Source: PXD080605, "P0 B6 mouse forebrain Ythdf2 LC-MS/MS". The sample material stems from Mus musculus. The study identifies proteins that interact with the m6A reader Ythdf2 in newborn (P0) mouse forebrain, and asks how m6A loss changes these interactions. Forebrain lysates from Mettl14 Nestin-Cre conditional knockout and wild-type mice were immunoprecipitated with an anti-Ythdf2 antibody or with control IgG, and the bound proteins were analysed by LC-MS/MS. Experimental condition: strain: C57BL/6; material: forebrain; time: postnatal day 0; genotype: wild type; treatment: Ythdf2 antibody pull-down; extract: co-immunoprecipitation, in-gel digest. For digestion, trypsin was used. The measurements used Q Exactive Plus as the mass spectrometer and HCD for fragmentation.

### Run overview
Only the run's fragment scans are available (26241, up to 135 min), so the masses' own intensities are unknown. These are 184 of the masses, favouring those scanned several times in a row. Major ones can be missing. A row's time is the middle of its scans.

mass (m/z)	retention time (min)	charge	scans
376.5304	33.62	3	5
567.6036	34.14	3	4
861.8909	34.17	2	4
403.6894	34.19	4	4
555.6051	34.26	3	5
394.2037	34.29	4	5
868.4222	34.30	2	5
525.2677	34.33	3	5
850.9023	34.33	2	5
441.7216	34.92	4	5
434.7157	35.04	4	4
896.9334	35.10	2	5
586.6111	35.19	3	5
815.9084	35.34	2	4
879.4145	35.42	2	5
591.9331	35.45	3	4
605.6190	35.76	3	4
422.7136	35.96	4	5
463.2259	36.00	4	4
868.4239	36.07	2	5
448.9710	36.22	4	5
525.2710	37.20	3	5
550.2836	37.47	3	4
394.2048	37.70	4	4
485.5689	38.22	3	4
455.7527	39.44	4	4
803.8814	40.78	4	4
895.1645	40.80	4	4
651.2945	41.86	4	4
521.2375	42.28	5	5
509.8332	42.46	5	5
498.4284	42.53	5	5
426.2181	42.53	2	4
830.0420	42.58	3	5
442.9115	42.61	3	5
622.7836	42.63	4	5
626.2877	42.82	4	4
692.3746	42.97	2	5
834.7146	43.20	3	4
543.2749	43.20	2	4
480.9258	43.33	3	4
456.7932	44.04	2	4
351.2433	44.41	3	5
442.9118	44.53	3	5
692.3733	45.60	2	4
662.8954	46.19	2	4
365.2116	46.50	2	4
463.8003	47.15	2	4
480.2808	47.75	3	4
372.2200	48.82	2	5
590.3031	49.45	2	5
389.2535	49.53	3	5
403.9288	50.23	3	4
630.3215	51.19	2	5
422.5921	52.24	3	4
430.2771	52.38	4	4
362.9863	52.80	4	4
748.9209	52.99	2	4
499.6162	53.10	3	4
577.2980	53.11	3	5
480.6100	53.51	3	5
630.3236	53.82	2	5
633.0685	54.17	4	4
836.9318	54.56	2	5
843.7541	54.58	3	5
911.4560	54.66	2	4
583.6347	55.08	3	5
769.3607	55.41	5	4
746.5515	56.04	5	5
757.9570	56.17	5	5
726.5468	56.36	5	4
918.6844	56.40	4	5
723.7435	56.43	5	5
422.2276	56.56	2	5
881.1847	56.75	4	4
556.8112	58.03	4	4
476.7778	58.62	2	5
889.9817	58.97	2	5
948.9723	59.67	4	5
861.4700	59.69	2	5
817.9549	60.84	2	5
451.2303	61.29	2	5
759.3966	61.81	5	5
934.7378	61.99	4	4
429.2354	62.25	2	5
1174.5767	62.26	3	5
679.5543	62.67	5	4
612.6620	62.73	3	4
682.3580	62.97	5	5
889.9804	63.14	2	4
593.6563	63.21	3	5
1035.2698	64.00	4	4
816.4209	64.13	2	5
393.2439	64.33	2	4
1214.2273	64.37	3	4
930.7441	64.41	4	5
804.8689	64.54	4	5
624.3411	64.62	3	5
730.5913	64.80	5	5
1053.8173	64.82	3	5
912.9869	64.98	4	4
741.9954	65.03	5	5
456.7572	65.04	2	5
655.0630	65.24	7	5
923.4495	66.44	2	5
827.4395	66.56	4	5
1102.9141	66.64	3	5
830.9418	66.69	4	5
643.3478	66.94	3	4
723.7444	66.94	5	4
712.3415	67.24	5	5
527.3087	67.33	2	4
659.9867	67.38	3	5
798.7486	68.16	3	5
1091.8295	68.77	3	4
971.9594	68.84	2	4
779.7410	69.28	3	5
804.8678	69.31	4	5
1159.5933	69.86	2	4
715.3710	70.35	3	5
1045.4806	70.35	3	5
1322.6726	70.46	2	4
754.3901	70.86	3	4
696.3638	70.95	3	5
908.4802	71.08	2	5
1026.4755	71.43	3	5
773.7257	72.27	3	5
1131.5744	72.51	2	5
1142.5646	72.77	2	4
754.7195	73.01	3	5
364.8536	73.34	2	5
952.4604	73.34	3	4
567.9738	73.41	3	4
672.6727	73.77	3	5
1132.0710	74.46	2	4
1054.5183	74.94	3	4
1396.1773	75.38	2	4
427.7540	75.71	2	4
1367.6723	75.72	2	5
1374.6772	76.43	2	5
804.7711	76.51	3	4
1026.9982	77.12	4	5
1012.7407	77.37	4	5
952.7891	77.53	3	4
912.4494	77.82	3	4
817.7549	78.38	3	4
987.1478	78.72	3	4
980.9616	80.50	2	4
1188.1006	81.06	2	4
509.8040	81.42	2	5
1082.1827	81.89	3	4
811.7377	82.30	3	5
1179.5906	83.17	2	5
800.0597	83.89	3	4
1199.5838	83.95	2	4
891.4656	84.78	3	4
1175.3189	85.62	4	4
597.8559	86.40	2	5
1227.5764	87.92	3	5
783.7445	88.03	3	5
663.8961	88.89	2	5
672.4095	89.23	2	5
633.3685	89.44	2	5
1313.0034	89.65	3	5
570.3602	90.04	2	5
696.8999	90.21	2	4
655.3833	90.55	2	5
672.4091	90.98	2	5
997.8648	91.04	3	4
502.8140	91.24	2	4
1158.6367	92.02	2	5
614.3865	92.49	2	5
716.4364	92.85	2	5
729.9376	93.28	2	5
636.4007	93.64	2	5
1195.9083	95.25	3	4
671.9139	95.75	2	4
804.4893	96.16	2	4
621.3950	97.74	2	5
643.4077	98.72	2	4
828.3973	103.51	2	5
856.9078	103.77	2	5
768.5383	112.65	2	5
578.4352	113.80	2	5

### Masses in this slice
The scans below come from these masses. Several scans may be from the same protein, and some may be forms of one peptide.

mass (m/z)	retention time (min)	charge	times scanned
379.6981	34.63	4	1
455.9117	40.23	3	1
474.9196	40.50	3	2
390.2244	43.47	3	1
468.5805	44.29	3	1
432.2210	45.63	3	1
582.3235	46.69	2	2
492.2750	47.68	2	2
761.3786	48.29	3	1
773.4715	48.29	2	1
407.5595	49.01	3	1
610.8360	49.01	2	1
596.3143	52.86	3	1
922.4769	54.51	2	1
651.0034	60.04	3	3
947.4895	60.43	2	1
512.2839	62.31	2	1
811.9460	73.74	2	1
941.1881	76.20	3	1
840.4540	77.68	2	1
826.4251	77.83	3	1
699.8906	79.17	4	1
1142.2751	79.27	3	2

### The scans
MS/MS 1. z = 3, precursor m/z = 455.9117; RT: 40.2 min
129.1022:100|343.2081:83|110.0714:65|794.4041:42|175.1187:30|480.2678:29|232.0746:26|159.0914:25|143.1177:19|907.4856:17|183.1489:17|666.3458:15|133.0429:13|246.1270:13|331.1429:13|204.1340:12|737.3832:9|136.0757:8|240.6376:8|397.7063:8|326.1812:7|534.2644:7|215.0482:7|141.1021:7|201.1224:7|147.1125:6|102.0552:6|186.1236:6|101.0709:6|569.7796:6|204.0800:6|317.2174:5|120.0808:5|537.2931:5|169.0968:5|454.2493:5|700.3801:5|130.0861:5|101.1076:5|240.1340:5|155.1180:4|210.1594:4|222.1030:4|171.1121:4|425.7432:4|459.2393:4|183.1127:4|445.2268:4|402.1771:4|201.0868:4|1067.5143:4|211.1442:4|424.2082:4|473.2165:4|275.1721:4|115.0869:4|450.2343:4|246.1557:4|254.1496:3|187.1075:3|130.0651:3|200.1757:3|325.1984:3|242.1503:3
Explained peaks: 175.1187 = y1 +R, 246.1557 = y2 +A, 343.2081 = y3 +P, 480.2678 = y4 +H, 240.6376 = y4^2, 666.3458 = y5 +W, 737.3832 = y6 +A, 794.4041 = y7 +G, 397.7063 = y7^2, 907.4856 = y8 +I, 454.2493 = y8^2, 1067.5143 = y9 +C[+57.0215], 534.2644 = y9^2, 569.7796 = y10^2 +A, 459.2393 = b4, 700.3801 = b7 +IGA, 325.1984 = y3-18, 326.1812 = y3-17, 210.1594 = b2-18, 211.1442 = b2-17, 141.1021 = b3-18^2, 101.1076 = a1, 200.1757 = a2, 450.2343 = p-17^3, 143.1177 = int VA-28, 169.0968 = int PA, 171.1121 = int VA, 204.0800 = int AC[+57.0215]-28, 232.0746 = int AC[+57.0215], 242.1503 = int IGA, 331.1429 = int VAC[+57.0215], 402.1771 = int AC[+57.0215]IG, 110.0714 = imm H, 133.0429 = imm C(cam), 159.0914 = imm W
Proposed peptide: KVAC[+57.0215]IGAWHPAR, confident, 99%
Protein: Large ribosomal subunit protein uL3 (Rpl3, P27659) (or a close relative)

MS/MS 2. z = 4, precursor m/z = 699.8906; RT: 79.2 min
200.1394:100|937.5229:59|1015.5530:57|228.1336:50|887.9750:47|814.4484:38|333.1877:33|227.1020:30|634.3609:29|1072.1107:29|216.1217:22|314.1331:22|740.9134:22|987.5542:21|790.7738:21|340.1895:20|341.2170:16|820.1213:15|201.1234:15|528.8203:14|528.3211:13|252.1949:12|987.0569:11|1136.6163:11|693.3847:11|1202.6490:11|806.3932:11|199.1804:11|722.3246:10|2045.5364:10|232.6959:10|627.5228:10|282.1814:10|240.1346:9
Explained peaks: 333.1877 = y3 +ASR, 814.4484 = y7, 528.3211 = y9^2 +KL, 634.3609 = y11^2 +PD, 740.9134 = y13^2 +NV, 887.9750 = y15^2 +FF, 937.5229 = y16^2 +V, 987.0569 = y17^2 +V, 1015.5530 = y18^2 +G, 1072.1107 = y19^2 +L, 1136.6163 = y20^2 +E, 228.1336 = b2 +NL, 341.2170 = b3 +I, 200.1394 = a2, 201.1234 = int IS, 227.1020 = int PE, 314.1331 = int SPE, 528.8203 = y9^2 iso1, 987.5542 = y17^2 iso1
Proposed peptide: NLISPELGVVFFNVPDKLRLPDASR, confident, 99%
Protein: Microtubule-associated protein 1A (Map1a, Q9QYR6)

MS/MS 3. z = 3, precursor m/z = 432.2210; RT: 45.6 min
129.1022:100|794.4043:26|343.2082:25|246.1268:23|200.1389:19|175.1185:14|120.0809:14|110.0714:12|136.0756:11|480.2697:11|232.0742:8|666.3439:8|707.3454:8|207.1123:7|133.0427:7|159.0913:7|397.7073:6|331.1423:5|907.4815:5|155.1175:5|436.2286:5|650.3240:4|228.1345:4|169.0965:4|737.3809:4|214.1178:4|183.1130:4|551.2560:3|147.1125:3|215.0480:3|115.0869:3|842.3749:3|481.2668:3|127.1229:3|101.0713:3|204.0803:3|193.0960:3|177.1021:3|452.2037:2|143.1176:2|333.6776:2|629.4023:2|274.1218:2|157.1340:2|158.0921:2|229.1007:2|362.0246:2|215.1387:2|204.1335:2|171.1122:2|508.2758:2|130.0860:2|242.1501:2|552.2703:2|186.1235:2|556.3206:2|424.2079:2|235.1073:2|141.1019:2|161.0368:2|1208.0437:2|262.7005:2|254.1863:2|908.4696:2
Against scan 1, the neutral mass is about 71.07 Da lighter. Recurring here: scan 1's y1, y3, y4, y5, y6, y7, y7^2 and y8.
Explained peaks: 175.1185 = y1 +R, 343.2082 = y3 +PA, 480.2697 = y4 +H, 666.3439 = y5 +W, 333.6776 = y5^2, 737.3809 = y6 +A, 794.4043 = y7 +G, 397.7073 = y7^2, 907.4815 = y8 +I, 228.1345 = b2 +[+57.0215]-VA, 158.0921 = y1-17, 129.1022 = a1, 200.1389 = a2, 141.1019 = int PA-28, 143.1176 = int IG-28, 169.0965 = int PA, 171.1122 = int IG, 204.0803 = int AC[+57.0215]-28, 232.0742 = int AC[+57.0215], 242.1501 = int IGA, 246.1268 = int C[+57.0215]I-28, 274.1218 = int C[+57.0215]I, 331.1423 = int C[+57.0215]IG, 452.2037 = int GAWH, 110.0714 = imm H, 133.0427 = imm C(cam), 159.0913 = imm W
Proposed peptide: [+57.0215]-VAC[+57.0215]IGAWHPAR, leaning, 70%; or none of these, doubtful, 30%
Protein: Large ribosomal subunit protein uL3 (Rpl3, P27659) (or a close relative), if the peptide is right

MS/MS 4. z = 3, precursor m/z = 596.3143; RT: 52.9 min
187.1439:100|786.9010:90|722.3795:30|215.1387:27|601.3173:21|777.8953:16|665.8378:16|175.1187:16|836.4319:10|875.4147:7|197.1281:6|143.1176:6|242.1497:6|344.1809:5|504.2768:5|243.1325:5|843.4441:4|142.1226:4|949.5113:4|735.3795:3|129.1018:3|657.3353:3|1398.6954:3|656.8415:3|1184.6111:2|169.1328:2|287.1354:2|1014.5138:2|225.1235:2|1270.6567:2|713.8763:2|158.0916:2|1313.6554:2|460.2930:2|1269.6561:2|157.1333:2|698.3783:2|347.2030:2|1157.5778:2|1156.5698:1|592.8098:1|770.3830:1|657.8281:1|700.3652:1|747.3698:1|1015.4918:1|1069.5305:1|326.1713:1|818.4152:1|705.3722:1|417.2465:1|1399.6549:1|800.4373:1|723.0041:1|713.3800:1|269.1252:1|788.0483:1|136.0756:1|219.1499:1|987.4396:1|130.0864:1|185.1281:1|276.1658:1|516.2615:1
Explained peaks: 175.1187 = y1 +R, 417.2465 = y3 +LE, 504.2768 = y4 +S, 875.4147 = y8, 516.2615 = y9^2 +R, 601.3173 = y11^2 +GL, 665.8378 = y12^2 +E, 722.3795 = y13^2 +I, 786.9010 = y14^2 +E, 843.4441 = y15^2 +I, 215.1387 = b2 +TI, 344.1809 = b3 +E, 158.0916 = y1-17, 287.1354 = y2-17, 592.8098 = y11-17^2, 713.3800 = y13-18^2, 777.8953 = y14-18^2, 197.1281 = b2-18, 326.1713 = b3-18, 187.1439 = a2, 225.1235 = int IE-18, 243.1325 = int IE, 713.8763 = y13-18^2 iso1
Proposed peptide: TIEIEGLRGANESLER, confident, 99%
Protein: Alpha-internexin (Ina, P46660)

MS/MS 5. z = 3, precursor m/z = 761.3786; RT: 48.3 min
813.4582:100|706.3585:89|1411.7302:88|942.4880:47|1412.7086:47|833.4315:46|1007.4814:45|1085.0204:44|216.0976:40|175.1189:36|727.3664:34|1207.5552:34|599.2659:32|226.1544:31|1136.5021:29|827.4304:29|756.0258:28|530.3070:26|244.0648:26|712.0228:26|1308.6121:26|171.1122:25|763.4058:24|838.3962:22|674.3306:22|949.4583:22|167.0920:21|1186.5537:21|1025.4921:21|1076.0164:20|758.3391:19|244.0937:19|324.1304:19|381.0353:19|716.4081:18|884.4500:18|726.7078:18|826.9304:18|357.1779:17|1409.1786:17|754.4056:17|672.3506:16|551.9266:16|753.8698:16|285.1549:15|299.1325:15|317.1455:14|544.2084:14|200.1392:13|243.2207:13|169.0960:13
Explained peaks: 175.1189 = y1 +R, 530.3070 = y5, 716.4081 = y7 +SV, 813.4582 = y8 +P, 942.4880 = y9 +E, 1186.5537 = y11 +ED, 1411.7302 = y13 +PK, 706.3585 = y13^2, 826.9304 = y16^2 +GAL, 884.4500 = y17^2 +D, 1085.0204 = y21^2, 171.1122 = b2 +IG, 285.1549 = b3 +N, 758.3391 = b8, 754.4056 = y14-17^2, 1076.0164 = y21-18^2, 216.0976 = int NT, 226.1544 = int PK, 244.0937 = int DGA, 357.1779 = int DGAL, 599.2659 = int PKEDE, 827.4304 = y16^2 iso1
Proposed peptide: IGNTEDGALPKEDEPSVGQVAR, confident, 99%
Protein: (E3-independent) E2 ubiquitin-conjugating enzyme UBE2O (Ube2o, Q6ZPJ3)

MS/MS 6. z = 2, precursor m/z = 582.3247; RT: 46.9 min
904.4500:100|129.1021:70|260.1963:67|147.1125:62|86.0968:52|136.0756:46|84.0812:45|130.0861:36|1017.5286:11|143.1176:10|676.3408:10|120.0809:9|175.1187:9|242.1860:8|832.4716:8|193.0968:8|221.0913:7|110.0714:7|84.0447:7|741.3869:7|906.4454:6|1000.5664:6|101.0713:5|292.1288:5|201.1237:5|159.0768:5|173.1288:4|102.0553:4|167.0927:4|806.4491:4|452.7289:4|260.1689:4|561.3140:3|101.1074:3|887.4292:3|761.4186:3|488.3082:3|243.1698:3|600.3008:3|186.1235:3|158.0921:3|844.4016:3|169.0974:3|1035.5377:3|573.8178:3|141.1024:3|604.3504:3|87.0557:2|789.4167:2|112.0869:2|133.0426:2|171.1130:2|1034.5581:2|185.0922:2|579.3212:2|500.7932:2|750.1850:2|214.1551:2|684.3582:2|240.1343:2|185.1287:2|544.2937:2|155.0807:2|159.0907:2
Explained peaks: 147.1125 = y1 +K, 260.1963 = y2 +L, 488.3082 = y4 +ID, 500.7932 = y9^2, 221.0913 = b2 +YG, 292.1288 = b3 +A, 561.3140 = b5 +IR, 676.3408 = b6 +D, 789.4167 = b7 +I, 904.4500 = b8 +D, 452.7289 = b8^2, 1017.5286 = b9 +L, 129.1021 = y1-18, 130.0861 = y1-17, 242.1860 = y2-18, 243.1698 = y2-17, 887.4292 = b8-17, 193.0968 = a2, 185.1287 = int AI, 84.0812 = imm K-17, 86.0968 = imm L/I, 101.1074 = imm K, 112.0869 = imm R-17, 136.0756 = imm Y
Proposed peptide: YGAIRDIDLK, confident, 99%
Protein: Serine/arginine-rich splicing factor 1 (Srsf1, Q6PDM2)

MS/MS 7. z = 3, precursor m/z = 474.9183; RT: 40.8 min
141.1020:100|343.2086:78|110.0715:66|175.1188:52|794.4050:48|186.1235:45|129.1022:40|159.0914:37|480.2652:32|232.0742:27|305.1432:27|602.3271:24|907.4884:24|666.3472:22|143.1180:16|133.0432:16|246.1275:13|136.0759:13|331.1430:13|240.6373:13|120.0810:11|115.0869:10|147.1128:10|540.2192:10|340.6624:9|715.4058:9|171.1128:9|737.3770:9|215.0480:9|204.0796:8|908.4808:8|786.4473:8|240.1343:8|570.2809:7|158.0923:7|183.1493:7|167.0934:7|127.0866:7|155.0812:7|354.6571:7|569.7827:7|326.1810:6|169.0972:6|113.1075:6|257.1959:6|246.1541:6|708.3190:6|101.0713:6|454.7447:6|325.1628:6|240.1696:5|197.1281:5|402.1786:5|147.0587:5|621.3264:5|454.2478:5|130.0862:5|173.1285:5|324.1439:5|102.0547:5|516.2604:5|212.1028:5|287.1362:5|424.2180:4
Compared with scan 1, this peptide measures about 57.02 Da heavier. The peaks in common include scan 1's y4, y4^2, y5, y6, y7, y8, y8^2 and y10^2. Shifted by that mass: scan 1's b4 to 516.2604.
Explained peaks: 175.1188 = y1 +R, 246.1541 = y2 +A, 343.2086 = y3 +P, 480.2652 = y4 +H, 240.6373 = y4^2, 666.3472 = y5 +W, 737.3770 = y6 +A, 794.4050 = y7 +G, 907.4884 = y8 +I, 454.2478 = y8^2, 569.7827 = y10^2 +AC[+57.0215], 186.1235 = b1 +[+57.0215]-K, 516.2604 = b4 +VAC[+57.0215], 158.0923 = y1-17, 326.1810 = y3-17, 325.1628 = y5-17^2, 257.1959 = a2, 141.1020 = int PA-28, 143.1180 = int VA-28, 169.0972 = int PA, 171.1128 = int VA, 204.0796 = int AC[+57.0215]-28, 232.0742 = int AC[+57.0215], 324.1439 = int WH, 331.1430 = int VAC[+57.0215], 402.1786 = int AC[+57.0215]IG, 110.0715 = imm H, 133.0432 = imm C(cam), 159.0914 = imm W, 570.2809 = y10^2 iso1
Proposed peptide: [+57.0215]-KVAC[+57.0215]IGAWHPAR, fairly confident, 85%; or K[+57.0215]VAC[+57.0215]IGAWHPAR, doubtful, 5%
Protein: Large ribosomal subunit protein uL3 (Rpl3, P27659) (or a close relative)

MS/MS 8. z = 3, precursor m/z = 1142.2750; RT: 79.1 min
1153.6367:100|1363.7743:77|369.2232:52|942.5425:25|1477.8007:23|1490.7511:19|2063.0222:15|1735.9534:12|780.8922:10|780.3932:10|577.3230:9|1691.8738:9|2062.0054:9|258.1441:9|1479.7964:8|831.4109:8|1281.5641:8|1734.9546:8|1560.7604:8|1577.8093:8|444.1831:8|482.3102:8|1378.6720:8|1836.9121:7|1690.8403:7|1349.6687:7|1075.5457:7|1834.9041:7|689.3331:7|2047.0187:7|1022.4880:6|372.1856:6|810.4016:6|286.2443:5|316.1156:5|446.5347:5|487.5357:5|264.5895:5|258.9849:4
Explained peaks: 369.2232 = y3 +PPR, 482.3102 = y4 +L, 942.5425 = y8, 1153.6367 = y10 +PN, 577.3230 = y10^2, 1363.7743 = y12 +PL, 1477.8007 = y13 +N, 1734.9546 = y16 +SGL, 1075.5457 = b9, 689.3331 = b13^2, 1490.7511 = b14 +L, 1577.8093 = b15 +S, 1690.8403 = b16 +I, 1834.9041 = b18 +SG, 1560.7604 = b15-17, 780.3932 = b15-18^2, 780.8922 = b15-17^2, 258.1441 = int GLS, 316.1156 = int EGE, 372.1856 = int SGLN, 1735.9534 = y16 iso1
Proposed peptide: LLEGEETRFSTGGLSISGLNPLPNPSYLLPPR, fairly confident, 90%
Protein: Alpha-internexin (Ina, P46660)

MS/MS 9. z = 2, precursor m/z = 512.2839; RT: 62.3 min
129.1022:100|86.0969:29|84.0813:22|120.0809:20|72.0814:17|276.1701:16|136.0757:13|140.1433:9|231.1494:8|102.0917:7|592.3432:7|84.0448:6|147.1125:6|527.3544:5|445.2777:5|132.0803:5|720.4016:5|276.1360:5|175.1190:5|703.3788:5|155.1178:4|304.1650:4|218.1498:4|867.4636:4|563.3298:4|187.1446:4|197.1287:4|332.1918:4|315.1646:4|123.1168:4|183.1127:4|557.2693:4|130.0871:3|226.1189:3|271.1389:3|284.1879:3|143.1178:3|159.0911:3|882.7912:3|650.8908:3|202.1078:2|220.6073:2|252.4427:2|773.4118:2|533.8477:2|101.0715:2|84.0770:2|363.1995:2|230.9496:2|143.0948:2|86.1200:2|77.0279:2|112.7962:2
Explained peaks: 175.1190 = y1 +R, 304.1650 = y2 +E, 276.1701 = b2 +KF, 363.1995 = b3 +S, 720.4016 = b6 +LFP, 703.3788 = b6-17, 84.0448 = imm E-18, 84.0813 = imm K-17, 86.0969 = imm L/I, 120.0809 = imm F
Proposed peptide: KFSLFPER, fairly confident, 90%
Protein: Integrin alpha-6 (Itga6, Q61739)

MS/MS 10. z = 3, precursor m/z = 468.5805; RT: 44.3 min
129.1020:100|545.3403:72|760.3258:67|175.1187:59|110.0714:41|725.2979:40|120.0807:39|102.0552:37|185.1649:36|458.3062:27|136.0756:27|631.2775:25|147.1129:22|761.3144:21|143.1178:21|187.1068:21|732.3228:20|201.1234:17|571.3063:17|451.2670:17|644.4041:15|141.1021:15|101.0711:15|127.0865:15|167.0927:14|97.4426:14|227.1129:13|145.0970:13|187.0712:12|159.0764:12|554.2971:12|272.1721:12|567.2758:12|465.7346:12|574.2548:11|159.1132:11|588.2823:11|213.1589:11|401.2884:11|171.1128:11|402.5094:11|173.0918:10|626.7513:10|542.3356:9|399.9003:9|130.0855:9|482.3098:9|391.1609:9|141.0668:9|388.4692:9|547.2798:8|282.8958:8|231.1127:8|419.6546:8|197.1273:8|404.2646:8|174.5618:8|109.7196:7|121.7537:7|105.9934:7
Explained peaks: 175.1187 = y1 +R, 401.2884 = y3 +LL, 458.3062 = y4 +G, 545.3403 = y5 +S, 644.4041 = y6 +V, 574.2548 = b5, 631.2775 = b6 +G, 760.3258 = b7 +E, 227.1129 = b2-17, 732.3228 = a7, 102.0552 = imm E
Proposed peptide: SRSGE[+57.0215]GEVSGLLR, tentative, 45%; or [+57.0215]-SRSGEGEVSGLLR, doubtful, 15%; or none of these, tentative, 40%
Protein: Transcription intermediary factor 1-beta (Trim28, Q62318), if the peptide is right

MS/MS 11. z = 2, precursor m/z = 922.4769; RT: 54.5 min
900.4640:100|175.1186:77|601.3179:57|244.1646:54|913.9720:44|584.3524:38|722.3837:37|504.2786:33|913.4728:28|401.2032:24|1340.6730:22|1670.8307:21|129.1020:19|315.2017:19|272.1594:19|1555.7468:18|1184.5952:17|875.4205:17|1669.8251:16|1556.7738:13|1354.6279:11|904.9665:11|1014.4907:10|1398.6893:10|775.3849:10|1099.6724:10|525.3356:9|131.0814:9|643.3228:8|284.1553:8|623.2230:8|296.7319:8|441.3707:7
Explained peaks: no assignments
Proposed peptide: not identified

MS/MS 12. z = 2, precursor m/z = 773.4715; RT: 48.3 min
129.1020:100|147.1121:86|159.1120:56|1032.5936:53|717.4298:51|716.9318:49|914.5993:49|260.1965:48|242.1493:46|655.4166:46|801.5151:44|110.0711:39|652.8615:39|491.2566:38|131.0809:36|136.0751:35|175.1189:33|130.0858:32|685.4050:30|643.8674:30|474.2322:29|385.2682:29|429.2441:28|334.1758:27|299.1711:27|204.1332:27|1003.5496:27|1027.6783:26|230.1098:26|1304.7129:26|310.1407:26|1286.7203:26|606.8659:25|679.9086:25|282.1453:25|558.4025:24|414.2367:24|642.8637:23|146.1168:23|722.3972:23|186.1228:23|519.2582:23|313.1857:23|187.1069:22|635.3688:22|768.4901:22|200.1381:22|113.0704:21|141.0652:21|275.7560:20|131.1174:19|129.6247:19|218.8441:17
Explained peaks: 147.1121 = y1 +K, 260.1965 = y2 +I, 558.4025 = y5 +GKL, 801.5151 = y7 +KD, 914.5993 = y8 +I, 1027.6783 = y9 +L, 716.9318 = y13^2, 299.1711 = b3 +IGQ, 519.2582 = b5 +GY, 643.8674 = b12^2, 129.1020 = y1-18, 130.0858 = y1-17, 655.4166 = y6-18, 679.9086 = y12-17^2, 282.1453 = b3-17, 635.3688 = b12-17^2, 491.2566 = a5, 334.1758 = int GYL, 414.2367 = int IKDG, 429.2441 = int KDGK, 136.0751 = imm Y, 717.4298 = y13^2 iso1
Proposed peptide: IGQGYLIKDGKLIK, confident, 99%
Protein: Large ribosomal subunit protein uL3 (Rpl3, P27659)

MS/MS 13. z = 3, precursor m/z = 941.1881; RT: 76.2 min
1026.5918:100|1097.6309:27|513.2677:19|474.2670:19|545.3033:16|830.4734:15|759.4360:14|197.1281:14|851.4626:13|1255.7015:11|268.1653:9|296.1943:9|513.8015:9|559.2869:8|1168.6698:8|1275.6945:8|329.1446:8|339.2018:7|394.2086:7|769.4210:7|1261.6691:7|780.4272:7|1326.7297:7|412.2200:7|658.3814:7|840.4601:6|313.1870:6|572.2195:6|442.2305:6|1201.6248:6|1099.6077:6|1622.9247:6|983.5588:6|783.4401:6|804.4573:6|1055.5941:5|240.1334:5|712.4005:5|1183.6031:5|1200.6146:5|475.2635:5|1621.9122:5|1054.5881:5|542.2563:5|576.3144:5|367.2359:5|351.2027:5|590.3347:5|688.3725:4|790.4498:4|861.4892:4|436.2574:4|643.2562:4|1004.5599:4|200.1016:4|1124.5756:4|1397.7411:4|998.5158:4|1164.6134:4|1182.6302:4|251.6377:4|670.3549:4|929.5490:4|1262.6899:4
Explained peaks: 474.2670 = y4, 545.3033 = y5 +A, 658.3814 = y6 +L, 759.4360 = y7 +T, 830.4734 = y8 +A, 929.5490 = y9 +V, 1026.5918 = y10 +P, 513.8015 = y10^2, 1097.6309 = y11 +A, 1168.6698 = y12 +A, 1255.7015 = y13 +S, 1326.7297 = y14 +A, 1621.9122 = y17 +PVV, 313.1870 = b3 +LAQ, 442.2305 = b4 +E, 513.2677 = b5 +A, 780.4272 = b8 +PGL, 851.4626 = b9 +A, 1200.6146 = b12 +FTT, 1183.6031 = b12-17, 197.1281 = int PV, 200.1016 = int AQ, 240.1334 = int AAP, 268.1653 = int PGL, 296.1943 = int PVV, 329.1446 = int AQE, 339.2018 = int APGL, 367.2359 = int PVVA, 1201.6248 = b12 iso1, 1622.9247 = y17 iso1
Proposed peptide: LAQEAPGLAFTTPVVASAAPVATLAPTTR, confident, 99%
Protein: Calmodulin-regulated spectrin-associated protein 3 (Camsap3, Q80VC9)

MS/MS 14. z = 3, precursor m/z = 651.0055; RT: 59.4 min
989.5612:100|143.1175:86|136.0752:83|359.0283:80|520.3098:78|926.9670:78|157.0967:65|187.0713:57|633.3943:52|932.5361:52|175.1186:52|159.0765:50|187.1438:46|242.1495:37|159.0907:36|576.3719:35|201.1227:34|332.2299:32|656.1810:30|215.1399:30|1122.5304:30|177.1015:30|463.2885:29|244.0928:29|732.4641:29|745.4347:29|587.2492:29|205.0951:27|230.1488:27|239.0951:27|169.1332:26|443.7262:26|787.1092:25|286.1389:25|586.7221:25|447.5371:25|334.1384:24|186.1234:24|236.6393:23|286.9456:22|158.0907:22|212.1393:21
Explained peaks: 332.2299 = y2 +K[+57.0215]K, 520.3098 = y4 +ST, 633.3943 = y5 +I, 732.4641 = y6 +V, 932.5361 = y8 +EA, 989.5612 = y9 +G, 157.0967 = b2 +VG, 286.1389 = b3 +E, 244.0928 = int GEG, 334.1384 = int EGF
Proposed peptide: VGEGFEETLGEAVISTK[+57.0215]K, doubtful, 15%; or VGEGFEETLGEAVLSTK[+57.0215]K, doubtful, 15%; or VGEGFEETLGEAVISTKK[+57.0215], doubtful, 5%; or none of these, leaning, 65%
Protein: Alpha-internexin (Ina, P46660), if the peptide is right

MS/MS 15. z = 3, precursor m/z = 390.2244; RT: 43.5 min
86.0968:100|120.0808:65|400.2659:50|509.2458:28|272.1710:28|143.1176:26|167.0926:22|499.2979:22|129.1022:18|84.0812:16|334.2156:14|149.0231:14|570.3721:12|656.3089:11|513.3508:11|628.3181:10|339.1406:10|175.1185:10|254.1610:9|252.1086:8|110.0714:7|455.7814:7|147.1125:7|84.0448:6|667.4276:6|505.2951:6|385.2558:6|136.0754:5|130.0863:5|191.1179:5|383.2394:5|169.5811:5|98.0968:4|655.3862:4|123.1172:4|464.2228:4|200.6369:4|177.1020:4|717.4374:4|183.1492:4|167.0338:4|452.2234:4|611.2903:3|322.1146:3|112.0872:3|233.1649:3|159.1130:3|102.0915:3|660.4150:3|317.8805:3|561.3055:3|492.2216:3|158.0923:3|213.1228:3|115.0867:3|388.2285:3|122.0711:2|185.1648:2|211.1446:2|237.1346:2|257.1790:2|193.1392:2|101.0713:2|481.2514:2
Explained peaks: 147.1125 = y1 +K, 400.2659 = y3 +PR, 200.6369 = y3^2, 513.3508 = y4 +L, 257.1790 = y4^2, 660.4150 = y5 +F, 717.4374 = y6 +G, 252.1086 = b2 +[+57.0215]-HG, 339.1406 = b3 +S, 452.2234 = b4 +L, 509.2458 = b5 +G, 656.3089 = b6 +F, 129.1022 = y1-18, 130.0863 = y1-17, 383.2394 = y3-17, 167.0926 = a1, 481.2514 = a5, 628.3181 = a6, 183.1492 = int LP-28, 211.1446 = int LP, 254.1610 = int PR, 84.0812 = imm K-17, 86.0968 = imm L/I, 110.0714 = imm H, 112.0872 = imm R-17, 120.0808 = imm F
Proposed peptide: [+57.0215]-HGSLGFLPRK, doubtful, 35%; or H[+57.0215]GSLGFLPRK, doubtful, 35%; or none of these, doubtful, 30%
Protein: Large ribosomal subunit protein uL3 (Rpl3, P27659), if the peptide is right

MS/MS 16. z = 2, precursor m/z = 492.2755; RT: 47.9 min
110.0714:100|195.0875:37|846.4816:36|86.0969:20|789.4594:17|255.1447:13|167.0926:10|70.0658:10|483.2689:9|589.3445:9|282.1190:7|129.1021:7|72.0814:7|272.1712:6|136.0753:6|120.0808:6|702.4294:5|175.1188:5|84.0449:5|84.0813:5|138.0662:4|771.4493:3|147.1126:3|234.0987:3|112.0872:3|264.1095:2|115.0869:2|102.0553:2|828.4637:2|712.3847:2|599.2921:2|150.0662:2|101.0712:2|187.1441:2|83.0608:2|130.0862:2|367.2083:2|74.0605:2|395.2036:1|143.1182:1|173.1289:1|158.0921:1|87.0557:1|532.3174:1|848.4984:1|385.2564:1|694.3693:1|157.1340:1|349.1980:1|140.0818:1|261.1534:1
Explained peaks: 175.1188 = y1 +R, 272.1712 = y2 +P, 385.2564 = y3 +L, 589.3445 = y5 +GF, 702.4294 = y6 +L, 789.4594 = y7 +S, 846.4816 = y8 +G, 195.0875 = b2 +HG, 282.1190 = b3 +S, 395.2036 = b4 +L, 599.2921 = b6 +GF, 158.0921 = y1-17, 255.1447 = y2-17, 771.4493 = y7-18, 828.4637 = y8-18, 264.1095 = b3-18, 694.3693 = b7-18, 167.0926 = a2, 367.2083 = a4, 483.2689 = p-18^2, 70.0658 = imm P, 86.0969 = imm L/I, 110.0714 = imm H, 112.0872 = imm R-17, 120.0808 = imm F
Proposed peptide: HGSLGFLPR, confident, 99%
Protein: Large ribosomal subunit protein uL3 (Rpl3, P27659)

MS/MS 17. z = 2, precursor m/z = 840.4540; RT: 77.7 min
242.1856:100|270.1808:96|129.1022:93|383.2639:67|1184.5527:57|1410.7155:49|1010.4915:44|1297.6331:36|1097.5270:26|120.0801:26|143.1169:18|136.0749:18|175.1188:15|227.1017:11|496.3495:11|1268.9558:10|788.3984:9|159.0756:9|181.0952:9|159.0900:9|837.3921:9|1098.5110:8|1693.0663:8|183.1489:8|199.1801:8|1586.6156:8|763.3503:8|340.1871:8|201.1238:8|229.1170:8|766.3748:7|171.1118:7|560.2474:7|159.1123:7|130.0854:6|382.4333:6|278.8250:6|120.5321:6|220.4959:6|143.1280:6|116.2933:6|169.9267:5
Explained peaks: 175.1188 = y1 +R, 1010.4915 = y8, 1097.5270 = y9 +S, 1184.5527 = y10 +S, 1297.6331 = y11 +L, 1410.7155 = y12 +L, 270.1808 = b2 +[+57.0215]-VL, 383.2639 = b3 +L, 496.3495 = b4 +L, 129.1022 = a1, 242.1856 = a2, 143.1169 = int GL-28, 171.1118 = int GL, 201.1238 = int LS, 120.0801 = imm F, 136.0749 = imm Y
Proposed peptide: [+57.0215]-VLLLSSPGLEEFYR, doubtful, 30%; or none of these, leaning, 70%
Protein: Cell cycle and apoptosis regulator protein 2 (Ccar2, Q8VDP4), if the peptide is right

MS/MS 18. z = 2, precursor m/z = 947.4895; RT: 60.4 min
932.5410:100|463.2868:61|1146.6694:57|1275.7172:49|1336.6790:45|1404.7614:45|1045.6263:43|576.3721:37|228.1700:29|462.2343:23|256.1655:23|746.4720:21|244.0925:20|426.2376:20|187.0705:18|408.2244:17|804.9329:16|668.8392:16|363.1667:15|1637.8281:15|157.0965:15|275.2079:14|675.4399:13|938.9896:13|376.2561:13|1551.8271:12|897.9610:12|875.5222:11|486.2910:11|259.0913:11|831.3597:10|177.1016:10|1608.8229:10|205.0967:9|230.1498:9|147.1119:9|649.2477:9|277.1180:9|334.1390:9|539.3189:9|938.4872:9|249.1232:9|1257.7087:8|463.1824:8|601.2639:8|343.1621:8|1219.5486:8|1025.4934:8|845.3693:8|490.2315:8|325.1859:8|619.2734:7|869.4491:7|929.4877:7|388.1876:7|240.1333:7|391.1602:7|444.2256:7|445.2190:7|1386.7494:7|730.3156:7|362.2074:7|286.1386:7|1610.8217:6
Explained peaks: 147.1119 = y1 +K, 275.2079 = y2 +K, 376.2561 = y3 +T, 463.2868 = y4 +S, 576.3721 = y5 +I, 675.4399 = y6 +V, 746.4720 = y7 +A, 875.5222 = y8 +E, 932.5410 = y9 +G, 1045.6263 = y10 +L, 1146.6694 = y11 +T, 1275.7172 = y12 +E, 1404.7614 = y13 +E, 1551.8271 = y14 +F, 804.9329 = y15^2 +G, 869.4491 = y16^2 +E, 897.9610 = y17^2 +G, 157.0965 = b2 +VG, 286.1386 = b3 +E, 343.1621 = b4 +G, 490.2315 = b5 +F, 619.2734 = b6 +E, 1219.5486 = b12, 1257.7087 = y12-18, 1386.7494 = y13-18, 601.2639 = b6-18, 831.3597 = b8-18, 462.2343 = a5, 938.4872 = p-18^2, 938.9896 = p-17^2, 177.1016 = int GF-28, 187.0705 = int GE, 205.0967 = int GF, 230.1498 = int TK, 244.0925 = int GEG, 249.1232 = int FE-28, 259.0913 = int EE, 277.1180 = int FE, 334.1390 = int EGF, 391.1602 = int GEGF, 463.1824 = int EGFE
Proposed peptide: VGEGFEETLGEAVISTKK, tentative, 50%; or VGEGFEETLGEAVLSTKK, tentative, 50%
Protein: Alpha-internexin (Ina, P46660)

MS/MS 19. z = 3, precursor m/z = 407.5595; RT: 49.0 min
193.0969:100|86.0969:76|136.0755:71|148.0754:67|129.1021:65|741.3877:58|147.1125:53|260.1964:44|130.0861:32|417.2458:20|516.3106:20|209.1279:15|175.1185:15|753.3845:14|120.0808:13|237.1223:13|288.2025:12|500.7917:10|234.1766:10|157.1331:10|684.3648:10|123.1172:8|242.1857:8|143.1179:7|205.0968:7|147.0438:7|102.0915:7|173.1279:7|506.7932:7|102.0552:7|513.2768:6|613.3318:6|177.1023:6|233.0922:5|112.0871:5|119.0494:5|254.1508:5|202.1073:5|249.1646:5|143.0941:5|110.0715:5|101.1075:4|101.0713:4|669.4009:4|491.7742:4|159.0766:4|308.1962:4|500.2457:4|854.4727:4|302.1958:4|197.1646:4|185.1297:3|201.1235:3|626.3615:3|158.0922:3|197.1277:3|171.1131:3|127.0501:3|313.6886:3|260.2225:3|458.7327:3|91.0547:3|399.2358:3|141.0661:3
Explained peaks: 147.1125 = y1 +K, 260.1964 = y2 +L, 500.7917 = y9^2, 129.1021 = y1-18, 130.0861 = y1-17, 242.1857 = y2-18, 193.0969 = a1, 157.1331 = int AI-28, 185.1297 = int AI, 500.2457 = int RDID, 86.0969 = imm L/I, 101.1075 = imm K, 112.0871 = imm R-17, 136.0755 = imm Y
Proposed peptide: [+57.0215]-YGAIRDIDLK, doubtful, 25%; or none of these, leaning, 75%
Protein: Serine/arginine-rich splicing factor 1 (Srsf1, Q6PDM2), if the peptide is right

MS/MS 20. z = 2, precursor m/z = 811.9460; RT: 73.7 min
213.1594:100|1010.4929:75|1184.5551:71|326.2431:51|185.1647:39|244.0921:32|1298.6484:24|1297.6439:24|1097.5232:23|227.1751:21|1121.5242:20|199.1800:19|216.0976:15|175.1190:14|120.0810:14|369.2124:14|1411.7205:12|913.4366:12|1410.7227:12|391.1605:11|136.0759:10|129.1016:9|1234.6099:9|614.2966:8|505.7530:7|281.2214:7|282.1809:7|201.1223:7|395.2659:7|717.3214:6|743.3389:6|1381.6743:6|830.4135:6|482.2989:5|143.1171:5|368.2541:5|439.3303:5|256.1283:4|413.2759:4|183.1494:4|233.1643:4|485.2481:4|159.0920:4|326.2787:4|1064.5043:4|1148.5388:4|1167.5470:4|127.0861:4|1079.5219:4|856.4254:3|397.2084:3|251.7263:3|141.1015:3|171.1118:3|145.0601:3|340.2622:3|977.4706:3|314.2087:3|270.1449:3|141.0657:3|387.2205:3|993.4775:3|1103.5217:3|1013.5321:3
Explained peaks: 175.1190 = y1 +R, 485.2481 = y3 +FY, 614.2966 = y4 +E, 743.3389 = y5 +E, 856.4254 = y6 +L, 913.4366 = y7 +G, 1010.4929 = y8 +P, 505.7530 = y8^2, 1097.5232 = y9 +S, 1184.5551 = y10 +S, 1297.6439 = y11 +L, 1410.7227 = y12 +L, 213.1594 = b2 +VL, 326.2431 = b3 +L, 439.3303 = b4 +L, 993.4775 = y8-17, 1079.5219 = y9-18, 1167.5470 = y10-17, 185.1647 = a2, 143.1171 = int GL-28, 171.1118 = int GL, 199.1800 = int LL-28, 201.1223 = int LS, 227.1751 = int LL, 314.2087 = int LLS, 397.2084 = int PGLE, 120.0810 = imm F, 136.0759 = imm Y, 1298.6484 = y11 iso1, 1411.7205 = y12 iso1
Proposed peptide: VLLLSSPGLEEFYR, confident, 99%
Protein: Cell cycle and apoptosis regulator protein 2 (Ccar2, Q8VDP4)

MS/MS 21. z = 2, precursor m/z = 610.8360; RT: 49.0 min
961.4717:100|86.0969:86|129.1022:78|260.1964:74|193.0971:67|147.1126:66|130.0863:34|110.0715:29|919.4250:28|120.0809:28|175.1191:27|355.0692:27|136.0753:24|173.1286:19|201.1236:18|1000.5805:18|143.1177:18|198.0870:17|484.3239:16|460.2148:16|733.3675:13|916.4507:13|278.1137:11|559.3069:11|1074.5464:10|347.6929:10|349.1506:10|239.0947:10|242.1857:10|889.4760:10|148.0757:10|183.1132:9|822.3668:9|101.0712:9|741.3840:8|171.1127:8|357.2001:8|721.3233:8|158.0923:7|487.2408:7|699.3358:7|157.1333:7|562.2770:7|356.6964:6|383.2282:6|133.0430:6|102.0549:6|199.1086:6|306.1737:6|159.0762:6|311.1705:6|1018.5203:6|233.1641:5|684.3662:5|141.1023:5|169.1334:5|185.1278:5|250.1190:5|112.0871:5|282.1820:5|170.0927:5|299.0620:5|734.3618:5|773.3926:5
Compared with scan 6, the neutral mass is about 57.02 Da heavier. Recurring here: that scan's y1 and y2. Shifted by that mass: that scan's b2 to 278.1137, b3 to 349.1506, b6 to 733.3675, b8 to 961.4717, b9 to 1074.5464.
Explained peaks: 147.1126 = y1 +K, 260.1964 = y2 +L, 1000.5805 = y9, 278.1137 = b2 +[+57.0215]-YG, 349.1506 = b3 +A, 733.3675 = b6 +IRD, 961.4717 = b8 +ID, 1074.5464 = b9 +L, 129.1022 = y1-18, 130.0863 = y1-17, 242.1857 = y2-18, 193.0971 = a1, 250.1190 = a2, 157.1333 = int AI-28, 185.1278 = int AI, 86.0969 = imm L/I, 112.0871 = imm R-17, 136.0753 = imm Y
Proposed peptide: [+57.0215]-YGAIRDIDLK, fairly confident, 90%
Protein: Serine/arginine-rich splicing factor 1 (Srsf1, Q6PDM2)

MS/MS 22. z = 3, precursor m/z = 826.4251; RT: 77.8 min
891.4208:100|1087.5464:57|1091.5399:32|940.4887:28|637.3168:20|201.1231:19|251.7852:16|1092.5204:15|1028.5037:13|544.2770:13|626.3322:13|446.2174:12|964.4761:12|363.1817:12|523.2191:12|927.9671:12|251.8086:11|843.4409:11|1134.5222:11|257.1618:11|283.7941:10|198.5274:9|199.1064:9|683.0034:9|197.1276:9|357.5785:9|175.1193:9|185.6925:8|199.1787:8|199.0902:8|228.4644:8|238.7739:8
Explained peaks: 363.1817 = y3 +SEK, 523.2191 = y4 +C[+57.0215], 891.4208 = y8, 446.2174 = y8^2, 1091.5399 = y10 +SL, 940.4887 = b8, 1087.5464 = b9 +F, 544.2770 = b9^2, 637.3168 = b10^2 +W, 201.1231 = int IS
Proposed peptide: AQLRDIQDFWISLPGTLC[+57.0215]SEK, fairly confident, 90%
Protein: Glypican-1 (Gpc1, Q9QZF2)

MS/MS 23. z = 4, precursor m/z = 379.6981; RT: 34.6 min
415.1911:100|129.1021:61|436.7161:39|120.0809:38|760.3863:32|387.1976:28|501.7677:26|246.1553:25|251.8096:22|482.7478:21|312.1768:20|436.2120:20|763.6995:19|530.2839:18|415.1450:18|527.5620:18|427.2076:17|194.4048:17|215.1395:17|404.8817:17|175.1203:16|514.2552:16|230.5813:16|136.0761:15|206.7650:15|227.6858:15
Explained peaks: 175.1203 = y1 +R, 246.1553 = y2 +A, 760.3863 = y7, 501.7677 = y9^2 +LE, 415.1911 = b3 +REE, 514.2552 = b4 +V, 436.2120 = y8-18^2, 436.7161 = y8-17^2, 387.1976 = a3
Proposed peptide: REEVLEEGAKEAR, fairly confident, 90%
Protein: Microtubule-associated protein 1A (Map1a, Q9QYR6)

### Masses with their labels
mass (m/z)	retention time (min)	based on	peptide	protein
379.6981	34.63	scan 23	REEVLEEGAKEAR	Map1a
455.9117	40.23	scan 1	KVAC[+57.0215]IGAWHPAR	Rpl3 (or a close relative)
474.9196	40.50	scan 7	[+57.0215]-KVAC[+57.0215]IGAWHPAR (site uncertain)	Rpl3 (or a close relative)
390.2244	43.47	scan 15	[+57.0215]-HGSLGFLPRK (only a guess)	Rpl3, if the peptide is right
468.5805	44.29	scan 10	SRSGE[+57.0215]GEVSGLLR (only a guess)	Trim28, if the peptide is right
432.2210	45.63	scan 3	[+57.0215]-VAC[+57.0215]IGAWHPAR (uncertain)	Rpl3 (or a close relative), if the peptide is right
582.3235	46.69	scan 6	YGAIRDIDLK	Srsf1
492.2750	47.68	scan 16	HGSLGFLPR	Rpl3
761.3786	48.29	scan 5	IGNTEDGALPKEDEPSVGQVAR	Ube2o
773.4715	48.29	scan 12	IGQGYLIKDGKLIK	Rpl3
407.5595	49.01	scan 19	[+57.0215]-YGAIRDIDLK (only a guess)	Srsf1, if the peptide is right
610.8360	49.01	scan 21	[+57.0215]-YGAIRDIDLK	Srsf1
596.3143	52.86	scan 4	TIEIEGLRGANESLER	Ina
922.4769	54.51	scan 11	not assigned	-
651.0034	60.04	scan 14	VGEGFEETLGEAVISTK[+57.0215]K (only a guess)	Ina, if the peptide is right
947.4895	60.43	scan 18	VGEGFEETLGEAVISTKK (I or L uncertain)	Ina
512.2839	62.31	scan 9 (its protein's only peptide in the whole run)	KFSLFPER	Itga6 (rests on one peptide)
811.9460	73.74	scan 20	VLLLSSPGLEEFYR	Ccar2
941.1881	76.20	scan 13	LAQEAPGLAFTTPVVASAAPVATLAPTTR	Camsap3
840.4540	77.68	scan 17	[+57.0215]-VLLLSSPGLEEFYR (only a guess)	Ccar2, if the peptide is right
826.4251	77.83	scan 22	AQLRDIQDFWISLPGTLC[+57.0215]SEK	Gpc1
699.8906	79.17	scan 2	NLISPELGVVFFNVPDKLRLPDASR	Map1a
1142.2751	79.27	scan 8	LLEGEETRFSTGGLSISGLNPLPNPSYLLPPR	Ina

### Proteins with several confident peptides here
- Scans 1, 7, 12 and 16: 3 peptides of Large ribosomal subunit protein uL3 (Rpl3, P27659). These scans cover residues 11-19, 250-261 and 287-300 of its 403 residues. 1 of the peptides could also come from a close relative. Scans 3 and 15 may belong here too.
- Scans 2 and 23: 2 peptides of Microtubule-associated protein 1A (Map1a, Q9QYR6). These scans cover residues 126-150 and 337-349 of its 2776 residues.
- Scans 4, 8 and 18: 3 peptides of Alpha-internexin (Ina, P46660). These scans cover residues 323-338, 399-430 and 468-485 of its 501 residues. Scan 14 may belong here too.